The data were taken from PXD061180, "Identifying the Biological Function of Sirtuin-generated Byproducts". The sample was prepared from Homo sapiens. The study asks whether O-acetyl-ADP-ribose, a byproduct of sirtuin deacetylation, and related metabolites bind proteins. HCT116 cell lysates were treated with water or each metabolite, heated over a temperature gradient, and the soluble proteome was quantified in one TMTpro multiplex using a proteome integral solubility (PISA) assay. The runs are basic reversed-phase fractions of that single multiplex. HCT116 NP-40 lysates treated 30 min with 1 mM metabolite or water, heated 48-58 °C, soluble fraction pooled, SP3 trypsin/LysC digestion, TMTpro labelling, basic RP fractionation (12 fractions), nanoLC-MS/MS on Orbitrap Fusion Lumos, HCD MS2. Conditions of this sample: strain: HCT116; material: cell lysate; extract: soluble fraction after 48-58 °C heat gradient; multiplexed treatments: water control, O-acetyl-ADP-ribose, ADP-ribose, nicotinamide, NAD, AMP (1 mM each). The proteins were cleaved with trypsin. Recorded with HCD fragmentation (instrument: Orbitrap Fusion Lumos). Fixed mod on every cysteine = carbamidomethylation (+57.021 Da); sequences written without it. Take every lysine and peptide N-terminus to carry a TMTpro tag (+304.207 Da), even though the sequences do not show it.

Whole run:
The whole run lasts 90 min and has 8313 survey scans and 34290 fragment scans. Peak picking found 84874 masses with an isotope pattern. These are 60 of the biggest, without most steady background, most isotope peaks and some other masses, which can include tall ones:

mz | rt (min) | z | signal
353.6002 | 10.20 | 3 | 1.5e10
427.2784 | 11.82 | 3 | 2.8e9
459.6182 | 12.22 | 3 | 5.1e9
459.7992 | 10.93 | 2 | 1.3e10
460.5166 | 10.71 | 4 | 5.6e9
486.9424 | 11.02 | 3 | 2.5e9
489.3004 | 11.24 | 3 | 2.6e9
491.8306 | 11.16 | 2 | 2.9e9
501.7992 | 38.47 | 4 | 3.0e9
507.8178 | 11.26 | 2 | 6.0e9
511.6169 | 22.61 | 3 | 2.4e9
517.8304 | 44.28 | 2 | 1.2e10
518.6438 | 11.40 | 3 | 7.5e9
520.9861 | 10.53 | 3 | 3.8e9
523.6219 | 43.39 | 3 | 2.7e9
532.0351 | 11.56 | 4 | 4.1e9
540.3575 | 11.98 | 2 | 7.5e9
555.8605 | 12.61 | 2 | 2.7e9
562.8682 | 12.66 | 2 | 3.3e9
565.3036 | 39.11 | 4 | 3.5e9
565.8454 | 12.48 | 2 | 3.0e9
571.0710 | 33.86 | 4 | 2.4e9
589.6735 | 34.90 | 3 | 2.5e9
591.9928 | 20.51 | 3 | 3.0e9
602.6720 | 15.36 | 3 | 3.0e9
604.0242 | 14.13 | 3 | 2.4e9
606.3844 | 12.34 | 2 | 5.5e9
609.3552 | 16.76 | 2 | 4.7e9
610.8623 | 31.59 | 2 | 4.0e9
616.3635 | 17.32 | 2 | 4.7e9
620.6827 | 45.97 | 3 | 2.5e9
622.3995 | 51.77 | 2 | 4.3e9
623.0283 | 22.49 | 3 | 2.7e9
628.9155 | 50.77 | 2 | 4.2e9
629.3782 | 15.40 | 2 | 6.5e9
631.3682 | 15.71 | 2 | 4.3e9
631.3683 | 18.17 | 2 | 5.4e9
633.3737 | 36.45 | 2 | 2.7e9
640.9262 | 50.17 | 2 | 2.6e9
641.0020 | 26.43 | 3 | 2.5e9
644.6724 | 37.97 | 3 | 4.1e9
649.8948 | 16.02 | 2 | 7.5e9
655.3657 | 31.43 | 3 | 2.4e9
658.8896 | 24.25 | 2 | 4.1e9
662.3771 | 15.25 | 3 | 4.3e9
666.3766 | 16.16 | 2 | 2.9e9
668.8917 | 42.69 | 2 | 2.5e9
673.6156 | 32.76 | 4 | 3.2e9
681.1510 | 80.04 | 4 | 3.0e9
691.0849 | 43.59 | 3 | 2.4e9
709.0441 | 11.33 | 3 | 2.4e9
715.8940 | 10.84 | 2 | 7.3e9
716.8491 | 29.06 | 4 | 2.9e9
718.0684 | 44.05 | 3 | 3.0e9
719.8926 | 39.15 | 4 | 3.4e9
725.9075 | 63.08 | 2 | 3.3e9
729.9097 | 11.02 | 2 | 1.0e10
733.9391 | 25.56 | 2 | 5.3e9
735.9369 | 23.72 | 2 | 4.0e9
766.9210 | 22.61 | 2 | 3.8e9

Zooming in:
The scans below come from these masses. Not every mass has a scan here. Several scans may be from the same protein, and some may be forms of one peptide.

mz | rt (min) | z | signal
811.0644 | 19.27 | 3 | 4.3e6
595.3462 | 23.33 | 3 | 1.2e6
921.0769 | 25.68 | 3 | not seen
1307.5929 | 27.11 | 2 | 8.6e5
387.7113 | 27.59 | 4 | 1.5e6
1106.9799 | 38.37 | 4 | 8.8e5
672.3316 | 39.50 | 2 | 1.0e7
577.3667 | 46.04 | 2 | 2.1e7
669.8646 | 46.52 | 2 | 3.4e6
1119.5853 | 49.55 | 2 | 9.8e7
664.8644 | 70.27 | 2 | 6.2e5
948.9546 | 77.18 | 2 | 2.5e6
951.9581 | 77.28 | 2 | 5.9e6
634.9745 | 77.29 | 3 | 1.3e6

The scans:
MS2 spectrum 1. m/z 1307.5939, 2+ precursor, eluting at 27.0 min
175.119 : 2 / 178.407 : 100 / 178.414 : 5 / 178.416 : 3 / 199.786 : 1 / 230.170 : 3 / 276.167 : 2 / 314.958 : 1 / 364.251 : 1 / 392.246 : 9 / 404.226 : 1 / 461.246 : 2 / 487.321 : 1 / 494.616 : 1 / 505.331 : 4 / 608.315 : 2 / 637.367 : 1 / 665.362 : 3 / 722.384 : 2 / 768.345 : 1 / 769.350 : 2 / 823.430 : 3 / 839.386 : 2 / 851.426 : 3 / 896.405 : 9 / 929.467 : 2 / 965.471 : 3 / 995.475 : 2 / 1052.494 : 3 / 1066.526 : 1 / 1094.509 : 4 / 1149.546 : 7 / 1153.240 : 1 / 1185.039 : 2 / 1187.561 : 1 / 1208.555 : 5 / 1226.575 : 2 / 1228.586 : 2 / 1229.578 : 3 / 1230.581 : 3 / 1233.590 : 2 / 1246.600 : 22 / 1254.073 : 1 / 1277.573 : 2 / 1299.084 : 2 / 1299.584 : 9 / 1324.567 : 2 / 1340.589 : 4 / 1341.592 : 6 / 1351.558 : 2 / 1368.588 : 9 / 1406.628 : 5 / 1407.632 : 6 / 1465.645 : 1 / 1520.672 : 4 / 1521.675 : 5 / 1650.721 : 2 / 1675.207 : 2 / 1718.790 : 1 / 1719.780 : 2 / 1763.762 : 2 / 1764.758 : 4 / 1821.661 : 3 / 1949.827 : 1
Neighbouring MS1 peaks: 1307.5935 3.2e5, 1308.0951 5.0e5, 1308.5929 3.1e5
Interpretation: SICGENENCPPGVGACFGQTR
Certainty: 99%
Ion assignments: y12 = 1246.600; b1 = 392.246; y8 = 896.405; b9 = 1368.588; y11 = 1149.546; a9 13C = 1341.592; y13 13C = 1407.632; y14 13C = 1521.675; y13 = 1406.628; b8 = 1208.555; b7 = 1094.509; b2 = 505.331; a9 = 1340.589; y14 = 1520.672; y16 13C = 1764.758; b3 = 665.362; y12-NH3 13C = 1230.581; b5 = 851.426; a5 = 823.430; y10 = 1052.494; y12-NH3 = 1229.578; b6 = 965.471; p-NH3++ = 1299.084; y1 = 175.119; y7 = 839.386; y16 = 1763.762; b4 = 722.384; y5 = 608.315; y2 = 276.167; y12-H2O = 1228.586; b9-NH3 = 1351.558; y4 = 461.246; y9 = 995.475; b13 13C = 1719.780; a3 = 637.367; b10 = 1465.645; y3 = 404.226; b2-H2O = 487.321; a1 = 364.251; y6 = 768.345; b13 = 1718.790; y18 = 1949.827

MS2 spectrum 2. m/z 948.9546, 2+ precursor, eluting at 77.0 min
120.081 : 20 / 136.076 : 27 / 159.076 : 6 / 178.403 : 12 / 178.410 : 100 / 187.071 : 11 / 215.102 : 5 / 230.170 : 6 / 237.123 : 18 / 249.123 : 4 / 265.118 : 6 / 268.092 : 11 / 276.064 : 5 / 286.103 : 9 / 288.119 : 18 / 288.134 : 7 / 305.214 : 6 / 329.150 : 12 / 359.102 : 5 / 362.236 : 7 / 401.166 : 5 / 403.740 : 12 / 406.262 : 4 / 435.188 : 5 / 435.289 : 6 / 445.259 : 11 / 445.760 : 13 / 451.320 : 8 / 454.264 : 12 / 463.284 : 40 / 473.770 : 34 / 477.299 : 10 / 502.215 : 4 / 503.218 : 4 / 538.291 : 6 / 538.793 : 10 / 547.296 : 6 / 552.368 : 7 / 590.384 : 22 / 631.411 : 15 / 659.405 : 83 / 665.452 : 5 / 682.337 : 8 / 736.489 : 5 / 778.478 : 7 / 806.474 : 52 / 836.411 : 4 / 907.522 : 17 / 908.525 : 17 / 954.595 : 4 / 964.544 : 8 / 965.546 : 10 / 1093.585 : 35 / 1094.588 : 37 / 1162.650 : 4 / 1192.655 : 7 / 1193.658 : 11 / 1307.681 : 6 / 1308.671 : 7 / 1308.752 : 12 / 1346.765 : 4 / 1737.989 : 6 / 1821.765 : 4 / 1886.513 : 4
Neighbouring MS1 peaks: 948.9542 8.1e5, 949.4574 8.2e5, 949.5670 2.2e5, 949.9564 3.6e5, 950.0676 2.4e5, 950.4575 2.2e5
Interpretation: GTPVFTGEVDCTYF
Certainty: 99%
Ion assignments: b4 = 659.405; b5 = 806.474; b2 = 463.284; b8 13C = 1094.588; b8 = 1093.585; imm Y = 136.076; imm F = 120.081; int TGE = 288.119; b6 13C = 908.525; b6 = 907.522; a4 = 631.411; y2 = 329.150; b7 = 964.544; b9 = 1192.655; a5 = 778.478; b1 = 362.236; b10 = 1307.681; a2 = 435.289; tag ion = 305.214; int GEVD = 401.166; int FTGE = 435.188

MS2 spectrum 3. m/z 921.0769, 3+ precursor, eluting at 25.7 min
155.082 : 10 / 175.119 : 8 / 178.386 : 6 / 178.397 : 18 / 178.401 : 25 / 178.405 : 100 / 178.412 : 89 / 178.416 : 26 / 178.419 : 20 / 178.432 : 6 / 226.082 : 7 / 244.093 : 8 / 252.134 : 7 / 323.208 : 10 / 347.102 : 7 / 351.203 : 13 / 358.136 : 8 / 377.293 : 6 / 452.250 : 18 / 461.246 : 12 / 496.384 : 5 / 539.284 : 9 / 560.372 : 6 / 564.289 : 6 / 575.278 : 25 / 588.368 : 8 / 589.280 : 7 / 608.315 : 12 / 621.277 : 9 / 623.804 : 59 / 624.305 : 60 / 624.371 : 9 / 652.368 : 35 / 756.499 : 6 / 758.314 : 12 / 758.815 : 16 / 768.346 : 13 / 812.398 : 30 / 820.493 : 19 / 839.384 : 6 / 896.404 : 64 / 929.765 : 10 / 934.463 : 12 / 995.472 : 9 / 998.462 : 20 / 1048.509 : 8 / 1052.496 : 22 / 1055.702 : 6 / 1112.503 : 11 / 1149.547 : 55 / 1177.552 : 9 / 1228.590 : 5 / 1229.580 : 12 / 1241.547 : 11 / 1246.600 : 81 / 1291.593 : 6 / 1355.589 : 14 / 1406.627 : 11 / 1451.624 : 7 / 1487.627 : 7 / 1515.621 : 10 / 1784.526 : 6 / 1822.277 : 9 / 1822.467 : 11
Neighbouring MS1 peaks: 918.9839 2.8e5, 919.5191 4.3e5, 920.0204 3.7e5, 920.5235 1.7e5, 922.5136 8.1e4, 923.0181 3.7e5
Against scan 1, the neutral mass is about 147.04 Da heavier. Recurring here: that scan's y6, y7, y8, y9, y10, y11, y12 and y13. Shifted by that mass: scan 1's b1 to 539.284 (b2 here), b2 to 652.368 (b3 here), b3 to 812.398 (b4 here), b5 to 998.462 (b6 here), b6 to 1112.503 (b7 here).
Interpretation: M(ox)SICGENENCPPGVGACFGQTR
Certainty: 99%
Ion assignments: y12 = 1246.600; y8 = 896.404; y12++ 13C = 624.305; y12++ = 623.804; y11 = 1149.547; b3 = 652.368; b4 = 812.398; y11++ = 575.278; y10 = 1052.496; b6 = 998.462; b1 = 452.250; b9 = 1355.589; int PPGV = 351.203; y6 = 768.346; y5 = 608.315; y4 = 461.246; y12-NH3 = 1229.580; b6-CH4SO = 934.463; b7 = 1112.503; b8 = 1241.547; y13 = 1406.627; int PG = 155.082; b10 = 1515.621; y9 = 995.472; b2 = 539.284; b8-CH4SO = 1177.552; a3 = 624.371; y1 = 175.119; b7-CH4SO = 1048.509; b3-CH4SO = 588.368; int NEN = 358.136; int EN = 244.093; int CGE = 347.102; int EN-H2O = 226.082; int PPG = 252.134; b10-CH4SO = 1451.624; a10 = 1487.627; y7 = 839.384; b9-CH4SO = 1291.593; y12-H2O = 1228.590

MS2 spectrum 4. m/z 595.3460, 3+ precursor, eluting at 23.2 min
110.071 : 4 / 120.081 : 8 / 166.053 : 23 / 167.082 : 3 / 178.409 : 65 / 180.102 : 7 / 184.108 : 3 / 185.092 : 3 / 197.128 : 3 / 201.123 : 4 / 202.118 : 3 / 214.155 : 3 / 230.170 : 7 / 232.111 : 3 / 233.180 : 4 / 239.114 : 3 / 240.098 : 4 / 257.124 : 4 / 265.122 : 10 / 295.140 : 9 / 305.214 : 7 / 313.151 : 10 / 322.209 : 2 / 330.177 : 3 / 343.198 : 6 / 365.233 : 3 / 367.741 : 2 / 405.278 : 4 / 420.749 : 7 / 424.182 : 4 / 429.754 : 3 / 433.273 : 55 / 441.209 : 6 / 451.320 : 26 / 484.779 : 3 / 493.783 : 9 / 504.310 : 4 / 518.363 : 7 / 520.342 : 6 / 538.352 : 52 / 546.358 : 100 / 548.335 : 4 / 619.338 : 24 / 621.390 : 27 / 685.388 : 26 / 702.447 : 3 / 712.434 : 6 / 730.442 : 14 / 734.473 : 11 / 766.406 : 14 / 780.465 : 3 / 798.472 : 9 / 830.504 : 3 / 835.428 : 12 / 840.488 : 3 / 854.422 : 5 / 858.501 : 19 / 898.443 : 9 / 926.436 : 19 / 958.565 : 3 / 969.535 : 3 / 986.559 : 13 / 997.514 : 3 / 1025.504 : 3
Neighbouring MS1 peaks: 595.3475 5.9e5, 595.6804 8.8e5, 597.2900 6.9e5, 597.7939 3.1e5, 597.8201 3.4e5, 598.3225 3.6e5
Interpretation: QLPSQQLM(ox)SK
Certainty: 99%
Ion assignments: b2 = 546.358; b1 = 433.273; y2 = 538.352; y3-CH4SO = 621.390; y1 = 451.320; y3 = 685.388; b5 = 858.501; b4 = 730.442; b6 = 986.559; y4-CH4SO = 734.473; int PSQ = 313.151; y4 = 798.472; int PSQ-H2O = 295.140; tag ion = 305.214; a2 = 518.363; y3++ = 343.198; b4-H2O = 712.434; int PSQQ = 441.209; y2-H2O = 520.342; int QQ = 257.124; a1 = 405.278; a4 = 702.447; a5 = 830.504; int PS = 185.092; int PS-H2O = 167.082; a6 = 958.565; b5-H2O = 840.488; y4-H2O = 780.465; b6-NH3 = 969.535

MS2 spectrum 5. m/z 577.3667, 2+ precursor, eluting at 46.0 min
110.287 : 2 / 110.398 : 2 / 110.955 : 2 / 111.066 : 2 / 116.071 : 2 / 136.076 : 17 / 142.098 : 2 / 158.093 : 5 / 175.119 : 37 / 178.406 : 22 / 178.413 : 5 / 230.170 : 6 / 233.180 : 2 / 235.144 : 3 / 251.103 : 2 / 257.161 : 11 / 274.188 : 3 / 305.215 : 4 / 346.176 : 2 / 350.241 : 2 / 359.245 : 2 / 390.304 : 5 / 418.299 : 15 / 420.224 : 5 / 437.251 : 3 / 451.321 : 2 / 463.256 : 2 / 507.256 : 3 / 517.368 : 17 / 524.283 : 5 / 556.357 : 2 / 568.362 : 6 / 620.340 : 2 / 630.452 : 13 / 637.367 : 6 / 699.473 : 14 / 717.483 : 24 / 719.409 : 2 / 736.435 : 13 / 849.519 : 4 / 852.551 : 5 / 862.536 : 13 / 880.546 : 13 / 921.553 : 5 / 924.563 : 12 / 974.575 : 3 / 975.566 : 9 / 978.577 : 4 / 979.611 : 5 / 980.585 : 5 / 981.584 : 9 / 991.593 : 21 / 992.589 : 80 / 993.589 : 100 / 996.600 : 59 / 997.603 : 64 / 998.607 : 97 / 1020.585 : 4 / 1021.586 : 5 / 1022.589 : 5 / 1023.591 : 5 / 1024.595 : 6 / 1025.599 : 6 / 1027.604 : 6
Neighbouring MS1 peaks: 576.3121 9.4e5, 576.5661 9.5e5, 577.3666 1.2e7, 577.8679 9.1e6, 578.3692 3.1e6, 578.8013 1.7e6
Interpretation: LVLSYVR
Certainty: 95%
Ion assignments: y1 = 175.119; b4 = 717.483; b2 = 517.368; imm Y = 136.076; b1 = 418.299; b4-H2O = 699.473; b3 = 630.452; y6 = 736.435; b5-H2O = 862.536; b5 = 880.546; y2-NH3 = 257.161; p-H2O++ = 568.362; y5 = 637.367; y3-NH3 = 420.224; y1-NH3 = 158.093; a5 = 852.551; y4 = 524.283; b6 = 979.611; a1 = 390.304; tag ion = 305.215; y3 = 437.251; y2 = 274.188; y4-NH3 = 507.256; y5-NH3 = 620.340; int VLSY = 463.256; y6-NH3 = 719.409

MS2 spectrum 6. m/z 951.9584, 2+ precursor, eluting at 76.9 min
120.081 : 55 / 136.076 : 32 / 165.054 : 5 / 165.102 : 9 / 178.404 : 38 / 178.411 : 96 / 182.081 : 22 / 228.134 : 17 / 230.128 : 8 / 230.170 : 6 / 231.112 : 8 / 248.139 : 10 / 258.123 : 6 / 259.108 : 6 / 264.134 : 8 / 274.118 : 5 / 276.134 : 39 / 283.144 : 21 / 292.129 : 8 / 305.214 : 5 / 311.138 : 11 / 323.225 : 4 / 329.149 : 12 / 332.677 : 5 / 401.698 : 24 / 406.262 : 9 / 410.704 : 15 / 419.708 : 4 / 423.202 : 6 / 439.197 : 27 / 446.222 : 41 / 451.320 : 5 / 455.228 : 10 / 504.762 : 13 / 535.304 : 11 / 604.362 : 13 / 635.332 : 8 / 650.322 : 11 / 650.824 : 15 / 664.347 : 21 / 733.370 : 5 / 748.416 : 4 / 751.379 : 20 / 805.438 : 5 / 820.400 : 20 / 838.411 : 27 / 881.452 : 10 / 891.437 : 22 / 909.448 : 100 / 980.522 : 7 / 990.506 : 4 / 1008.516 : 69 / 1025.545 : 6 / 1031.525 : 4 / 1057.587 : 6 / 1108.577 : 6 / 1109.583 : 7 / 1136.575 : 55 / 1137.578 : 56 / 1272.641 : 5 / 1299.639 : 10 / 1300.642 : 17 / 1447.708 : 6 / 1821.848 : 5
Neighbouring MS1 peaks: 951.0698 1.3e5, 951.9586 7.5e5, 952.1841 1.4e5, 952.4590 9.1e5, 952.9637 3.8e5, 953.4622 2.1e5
Interpretation: TEESSAVQYFQFY
Certainty: 99%
Ion assignments: b6 = 909.448; b7 = 1008.516; b8 13C = 1137.578; b8 = 1136.575; imm F = 120.081; int FQ = 276.134; imm Y = 136.076; y3-H2O = 439.197; b5 = 838.411; y1 = 182.081; b6-H2O = 891.437; b3 = 664.347; b5-H2O = 820.400; b4 = 751.379; int VQ = 228.134; y2 = 329.149; b2 = 535.304; y2-H2O = 311.138; b9 = 1299.639; a6 = 881.452; int FQ-CO = 248.139; b1 = 406.262; int QY = 292.129; int QY-CO = 264.134; a7 = 980.522; a8 13C = 1109.583; a8 = 1108.577; int FQF = 423.202; tag ion = 305.214; b4-H2O = 733.370; b7-H2O = 990.506

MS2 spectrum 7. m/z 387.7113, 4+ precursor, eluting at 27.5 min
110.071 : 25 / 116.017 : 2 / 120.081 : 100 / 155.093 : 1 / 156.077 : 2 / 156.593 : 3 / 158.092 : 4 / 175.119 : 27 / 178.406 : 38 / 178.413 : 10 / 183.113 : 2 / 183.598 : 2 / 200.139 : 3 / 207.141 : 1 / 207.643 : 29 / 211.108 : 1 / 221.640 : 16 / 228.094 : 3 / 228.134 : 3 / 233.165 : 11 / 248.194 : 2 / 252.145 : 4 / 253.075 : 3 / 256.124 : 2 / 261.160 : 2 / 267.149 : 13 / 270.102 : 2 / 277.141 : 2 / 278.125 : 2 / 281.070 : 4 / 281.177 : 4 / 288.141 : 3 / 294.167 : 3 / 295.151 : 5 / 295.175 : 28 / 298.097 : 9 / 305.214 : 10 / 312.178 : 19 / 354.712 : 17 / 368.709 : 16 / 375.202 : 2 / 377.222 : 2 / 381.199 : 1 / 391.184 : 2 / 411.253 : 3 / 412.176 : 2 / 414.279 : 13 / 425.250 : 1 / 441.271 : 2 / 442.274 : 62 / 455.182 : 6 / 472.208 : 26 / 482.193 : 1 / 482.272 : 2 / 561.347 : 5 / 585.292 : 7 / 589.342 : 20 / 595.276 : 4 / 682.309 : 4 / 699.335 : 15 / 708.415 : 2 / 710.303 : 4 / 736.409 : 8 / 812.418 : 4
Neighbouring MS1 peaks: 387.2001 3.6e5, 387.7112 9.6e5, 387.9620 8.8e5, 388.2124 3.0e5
Interpretation: HFFINICHR
Certainty: 99%
Ion assignments: imm F = 120.081; b1 = 442.274; b2++ = 295.175; y1 = 175.119; y3 = 472.208; imm H = 110.071; b2 = 589.342; y2 = 312.178; b1++ = 221.640; b3++ = 368.709; y5 = 699.335; a1 = 414.279; int FI-CO = 233.165; tag ion = 305.214; int CH = 298.097; b3 = 736.409; y4 = 585.292; y3-NH3 = 455.182; y2-NH3 = 295.151; a2 = 561.347; y6 = 812.418; y5-NH3 = 682.309; y1-NH3 = 158.092; int IN = 228.134; y2++ = 156.593; y2-H2O = 294.167; int IN-CO = 200.139; y3-NH3++ = 228.094; int FI = 261.160; a3 = 708.415; int CH-CO = 270.102; int FIN = 375.202; b5++ = 482.272; b4++ = 425.250

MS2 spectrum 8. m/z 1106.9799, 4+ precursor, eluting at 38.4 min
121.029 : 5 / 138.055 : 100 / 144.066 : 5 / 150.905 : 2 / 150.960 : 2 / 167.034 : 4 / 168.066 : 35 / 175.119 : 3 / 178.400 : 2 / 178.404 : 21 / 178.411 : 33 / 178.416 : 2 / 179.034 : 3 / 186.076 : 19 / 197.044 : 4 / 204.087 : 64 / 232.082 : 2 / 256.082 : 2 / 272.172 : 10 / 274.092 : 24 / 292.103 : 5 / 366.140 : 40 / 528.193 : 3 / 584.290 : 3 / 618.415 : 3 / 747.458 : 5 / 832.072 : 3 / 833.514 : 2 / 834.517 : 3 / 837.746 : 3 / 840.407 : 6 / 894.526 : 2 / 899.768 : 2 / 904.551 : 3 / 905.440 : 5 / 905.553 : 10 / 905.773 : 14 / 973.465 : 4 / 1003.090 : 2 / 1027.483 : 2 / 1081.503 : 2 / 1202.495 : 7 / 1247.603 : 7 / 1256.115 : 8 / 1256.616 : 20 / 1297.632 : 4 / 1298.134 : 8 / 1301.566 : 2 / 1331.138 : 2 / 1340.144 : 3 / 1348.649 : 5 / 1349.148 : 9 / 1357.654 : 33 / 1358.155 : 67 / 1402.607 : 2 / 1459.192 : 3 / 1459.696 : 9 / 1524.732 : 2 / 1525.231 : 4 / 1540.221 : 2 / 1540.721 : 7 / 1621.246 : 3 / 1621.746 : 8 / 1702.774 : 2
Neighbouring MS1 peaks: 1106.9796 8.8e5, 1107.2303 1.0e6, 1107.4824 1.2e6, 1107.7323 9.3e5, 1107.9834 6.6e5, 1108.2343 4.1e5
Interpretation: SLLEFN(HexNAc4Hex5NeuAc1)TTVSCDQQGTNHR
Certainty: 90%
Ion assignments: oxonium HexNAc fragment = 138.055; Y1++ 13C = 1358.155; oxonium HexNAc = 204.087; oxonium HexHexNAc = 366.140; oxonium HexNAc-2H2O = 168.066; Y1++ = 1357.654; oxonium NeuAc-H2O = 274.092; Y0++ 13C = 1256.616; oxonium HexNAc-H2O = 186.076; Y1+++ 13C = 905.773; Y2++ 13C = 1459.696; Y0++ = 1256.115; Y4++ 13C = 1621.746; y10 = 1202.495; Y3++ 13C = 1540.721; y7 = 840.407; Y1+++ = 905.440; oxonium NeuAc = 292.103; oxonium HexNAc fragment = 144.066; b4 = 747.458; y1 = 175.119; Y2++ = 1459.192; oxonium Hex2HexNAc = 528.193; y5 = 584.290; b3 = 618.415; Y0+++ = 837.746; Y4++ = 1621.246; Y3++ = 1540.221; b5 = 894.526; y12 = 1402.607; y11 = 1301.566

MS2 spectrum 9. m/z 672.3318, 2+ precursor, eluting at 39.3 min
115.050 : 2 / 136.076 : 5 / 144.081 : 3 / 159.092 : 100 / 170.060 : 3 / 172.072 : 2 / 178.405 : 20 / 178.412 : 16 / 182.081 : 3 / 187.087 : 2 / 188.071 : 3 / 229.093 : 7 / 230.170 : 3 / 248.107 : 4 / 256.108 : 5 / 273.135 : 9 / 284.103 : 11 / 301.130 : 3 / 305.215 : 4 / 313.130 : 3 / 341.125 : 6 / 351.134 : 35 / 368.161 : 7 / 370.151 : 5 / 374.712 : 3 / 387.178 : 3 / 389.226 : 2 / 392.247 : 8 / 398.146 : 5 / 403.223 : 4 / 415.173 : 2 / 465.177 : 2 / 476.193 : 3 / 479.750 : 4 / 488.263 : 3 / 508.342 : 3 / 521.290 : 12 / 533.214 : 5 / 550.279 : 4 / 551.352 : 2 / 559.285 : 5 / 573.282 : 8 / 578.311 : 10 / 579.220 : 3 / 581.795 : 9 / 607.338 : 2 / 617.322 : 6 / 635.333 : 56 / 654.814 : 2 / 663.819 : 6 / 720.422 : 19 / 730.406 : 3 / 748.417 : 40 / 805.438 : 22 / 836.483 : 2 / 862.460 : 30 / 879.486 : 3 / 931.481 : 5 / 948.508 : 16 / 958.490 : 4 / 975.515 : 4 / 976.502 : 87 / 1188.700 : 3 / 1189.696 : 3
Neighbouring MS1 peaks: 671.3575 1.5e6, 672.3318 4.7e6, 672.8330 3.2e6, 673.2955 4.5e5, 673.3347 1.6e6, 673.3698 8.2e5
Interpretation: SEGGLGGNWY
Certainty: 99%
Ion assignments: imm W = 159.092; b8 = 976.502; b4 = 635.333; b5 = 748.417; b7 = 862.460; b6 = 805.438; a5 = 720.422; a8 = 948.508; b2 = 521.290; b3 = 578.311; int NW-CO = 273.135; b1 = 392.247; y2 = 368.161; int GGN = 229.093; b4-H2O = 617.322; p-NH3++ = 663.819; imm Y = 136.076; b8-H2O = 958.490; tag ion = 305.215; y5-NH3 = 579.220; int NW = 301.130; b5-H2O = 730.406; y1 = 182.081; a4 = 607.338; int GN = 172.072; y3-NH3 = 465.177; int GG = 115.050; int GGNW = 415.173

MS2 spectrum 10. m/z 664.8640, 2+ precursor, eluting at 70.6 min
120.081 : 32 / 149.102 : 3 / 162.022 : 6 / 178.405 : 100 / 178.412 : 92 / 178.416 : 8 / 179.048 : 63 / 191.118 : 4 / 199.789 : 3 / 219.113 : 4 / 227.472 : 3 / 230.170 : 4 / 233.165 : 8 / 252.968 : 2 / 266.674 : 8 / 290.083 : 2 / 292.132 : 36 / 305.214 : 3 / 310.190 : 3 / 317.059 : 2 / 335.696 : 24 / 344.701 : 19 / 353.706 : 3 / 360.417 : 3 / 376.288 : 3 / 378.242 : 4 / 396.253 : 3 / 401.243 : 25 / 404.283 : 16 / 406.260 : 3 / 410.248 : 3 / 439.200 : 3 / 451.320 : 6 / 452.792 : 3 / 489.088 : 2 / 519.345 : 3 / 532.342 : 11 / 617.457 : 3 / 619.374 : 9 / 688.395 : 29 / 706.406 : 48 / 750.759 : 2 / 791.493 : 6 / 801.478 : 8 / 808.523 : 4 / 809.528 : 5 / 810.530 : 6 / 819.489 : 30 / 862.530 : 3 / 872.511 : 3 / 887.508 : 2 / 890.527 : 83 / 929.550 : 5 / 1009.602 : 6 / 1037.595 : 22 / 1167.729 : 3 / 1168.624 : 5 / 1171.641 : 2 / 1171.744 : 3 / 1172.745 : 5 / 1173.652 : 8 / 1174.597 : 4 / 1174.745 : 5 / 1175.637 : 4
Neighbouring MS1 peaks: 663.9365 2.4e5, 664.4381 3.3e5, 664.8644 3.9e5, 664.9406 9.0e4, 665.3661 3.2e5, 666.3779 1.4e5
Interpretation: VQSSIAFLC
Certainty: 99%
Ion assignments: b6 = 890.527; y1 = 179.048; b4 = 706.406; y2 = 292.132; imm F = 120.081; b5 = 819.489; b4-H2O = 688.395; b7 = 1037.595; b1 = 404.283; b2 = 532.342; b3 = 619.374; b5-H2O = 801.478; a7 = 1009.602; a5 = 791.493; int AF = 219.113; int AF-CO = 191.118; a1 = 376.288; y3 = 439.200; tag ion = 305.214; b6-H2O = 872.511; a6 = 862.530

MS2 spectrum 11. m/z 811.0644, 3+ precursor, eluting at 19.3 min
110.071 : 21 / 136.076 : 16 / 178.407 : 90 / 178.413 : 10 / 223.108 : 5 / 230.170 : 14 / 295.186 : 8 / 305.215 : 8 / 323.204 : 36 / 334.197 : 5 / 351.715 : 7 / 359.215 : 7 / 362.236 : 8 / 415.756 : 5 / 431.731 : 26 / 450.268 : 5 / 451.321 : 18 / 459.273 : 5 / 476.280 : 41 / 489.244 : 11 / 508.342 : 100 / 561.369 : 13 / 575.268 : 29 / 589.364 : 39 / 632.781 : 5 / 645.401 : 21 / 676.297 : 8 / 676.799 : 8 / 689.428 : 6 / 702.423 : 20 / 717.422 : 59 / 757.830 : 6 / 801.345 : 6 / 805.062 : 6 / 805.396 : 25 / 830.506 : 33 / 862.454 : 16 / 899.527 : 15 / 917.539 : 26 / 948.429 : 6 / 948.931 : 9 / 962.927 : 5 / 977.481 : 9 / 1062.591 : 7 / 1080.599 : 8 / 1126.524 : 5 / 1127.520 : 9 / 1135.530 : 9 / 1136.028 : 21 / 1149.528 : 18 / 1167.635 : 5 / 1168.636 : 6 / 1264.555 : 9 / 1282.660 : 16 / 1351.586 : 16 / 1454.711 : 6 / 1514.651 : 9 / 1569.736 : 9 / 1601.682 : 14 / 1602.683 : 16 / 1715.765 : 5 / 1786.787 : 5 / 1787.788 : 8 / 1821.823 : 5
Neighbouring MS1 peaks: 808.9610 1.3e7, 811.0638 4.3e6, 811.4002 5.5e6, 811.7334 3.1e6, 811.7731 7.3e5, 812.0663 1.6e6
Interpretation: GNIQLSYSDGDDCGHGK
Certainty: 99%
Ion assignments: y2 = 508.342; b4 = 717.422; b2 = 476.280; b3 = 589.364; y3++ = 323.204; b5 = 830.506; y8++ = 575.268; y5++ = 431.731; b6 = 917.539; p-NH3+++ = 805.396; y3 = 645.401; imm H = 110.071; y4 = 702.423; y1 = 451.321; y8 = 1149.528; y5 = 862.454; b9 = 1282.660; imm Y = 136.076; y12 13C = 1602.683; y10 = 1351.586; b6-H2O = 899.527; y12 = 1601.682; a3 = 561.369; y6++ = 489.244; y9 = 1264.555; b12 = 1569.736; y11 = 1514.651; y6 = 977.481; y10++ 13C = 676.799; b14 13C = 1787.788; b1 = 362.236; b7 = 1080.599; y10++ = 676.297; tag ion = 305.215; y4++ = 351.715; b7-H2O = 1062.591; b11 = 1454.711; y12++ = 801.345; b8 13C = 1168.636; p-H2O+++ = 805.062; y11++ = 757.830; a4 = 689.428; y9++ = 632.781; b14 = 1786.787; b8 = 1167.635

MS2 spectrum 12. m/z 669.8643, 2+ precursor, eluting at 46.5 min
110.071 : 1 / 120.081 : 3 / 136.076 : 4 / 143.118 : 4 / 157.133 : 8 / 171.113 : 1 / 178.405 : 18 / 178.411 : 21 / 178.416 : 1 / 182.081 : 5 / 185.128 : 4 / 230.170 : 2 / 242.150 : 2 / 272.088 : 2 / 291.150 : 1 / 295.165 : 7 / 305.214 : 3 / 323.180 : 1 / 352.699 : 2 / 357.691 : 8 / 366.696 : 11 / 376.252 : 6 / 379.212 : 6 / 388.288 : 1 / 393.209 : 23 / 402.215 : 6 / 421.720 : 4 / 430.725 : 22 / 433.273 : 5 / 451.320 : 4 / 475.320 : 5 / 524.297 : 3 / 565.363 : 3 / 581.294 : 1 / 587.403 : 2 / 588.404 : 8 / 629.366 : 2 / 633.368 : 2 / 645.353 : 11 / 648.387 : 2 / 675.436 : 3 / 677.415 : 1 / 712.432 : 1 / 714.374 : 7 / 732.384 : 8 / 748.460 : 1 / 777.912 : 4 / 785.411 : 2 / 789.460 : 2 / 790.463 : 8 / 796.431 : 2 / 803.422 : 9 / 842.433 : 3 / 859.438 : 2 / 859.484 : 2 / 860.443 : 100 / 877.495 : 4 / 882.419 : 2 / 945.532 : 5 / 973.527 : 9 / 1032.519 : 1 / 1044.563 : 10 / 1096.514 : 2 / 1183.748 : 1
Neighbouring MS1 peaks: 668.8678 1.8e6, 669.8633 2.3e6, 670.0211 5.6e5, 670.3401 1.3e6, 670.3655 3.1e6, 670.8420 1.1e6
Interpretation: AGPDSAGIALY
Certainty: 99%
Ion assignments: b7 = 860.443; b4 = 645.353; b9 = 1044.563; b8 = 973.527; b6 = 803.422; b5 = 732.384; int IA-CO = 157.133; b5-H2O = 714.374; y2 = 295.165; b1 = 376.252; b2 = 433.273; a8 = 945.532; y1 = 182.081; int IA = 185.128; imm Y = 136.076; int GI-CO = 143.118; b7-H2O = 842.433; tag ion = 305.214; int AGI = 242.150; b6-H2O = 785.411; int GI = 171.113

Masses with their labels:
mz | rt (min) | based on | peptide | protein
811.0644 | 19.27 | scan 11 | GNIQLSYSDGDDCGHGK | IGF2R
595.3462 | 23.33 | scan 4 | QLPSQQLM(ox)SK | LARP1
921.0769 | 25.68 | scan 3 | M(ox)SICGENENCPPGVGACFGQTR | IGF2R
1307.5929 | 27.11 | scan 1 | SICGENENCPPGVGACFGQTR | IGF2R
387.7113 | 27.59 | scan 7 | HFFINICHR | IGF2R
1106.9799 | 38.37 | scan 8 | SLLEFN(HexNAc4Hex5NeuAc1)TTVSCDQQGTNHR | IGF2R
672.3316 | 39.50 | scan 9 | SEGGLGGNWY | IGF2R
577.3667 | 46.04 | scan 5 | LVLSYVR | IGF2R (or a close relative)
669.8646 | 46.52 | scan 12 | AGPDSAGIALY | CARM1
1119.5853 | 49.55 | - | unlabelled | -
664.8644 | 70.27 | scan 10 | VQSSIAFLC | IGF2R
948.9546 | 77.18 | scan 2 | GTPVFTGEVDCTYF | IGF2R
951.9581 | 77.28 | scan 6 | TEESSAVQYFQFY | CARM1
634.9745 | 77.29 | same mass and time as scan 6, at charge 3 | TEESSAVQYFQFY | CARM1

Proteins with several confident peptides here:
- Scans 1, 2, 3, 5, 7, 8, 9, 10 and 11: 9 peptides of Cation-independent mannose-6-phosphate receptor (IGF2R, P11717). These scans cover residues 107-134, 260-266, 444-457, 513-521, 560-576, 786-795 and 1550-1571 of its 2491 residues. 1 of the peptides could also come from a close relative.
- Scans 6 and 12: 2 peptides of Histone-arginine methyltransferase CARM1 (CARM1, Q86X55). These scans cover residues 62-72 and 141-153 of its 608 residues.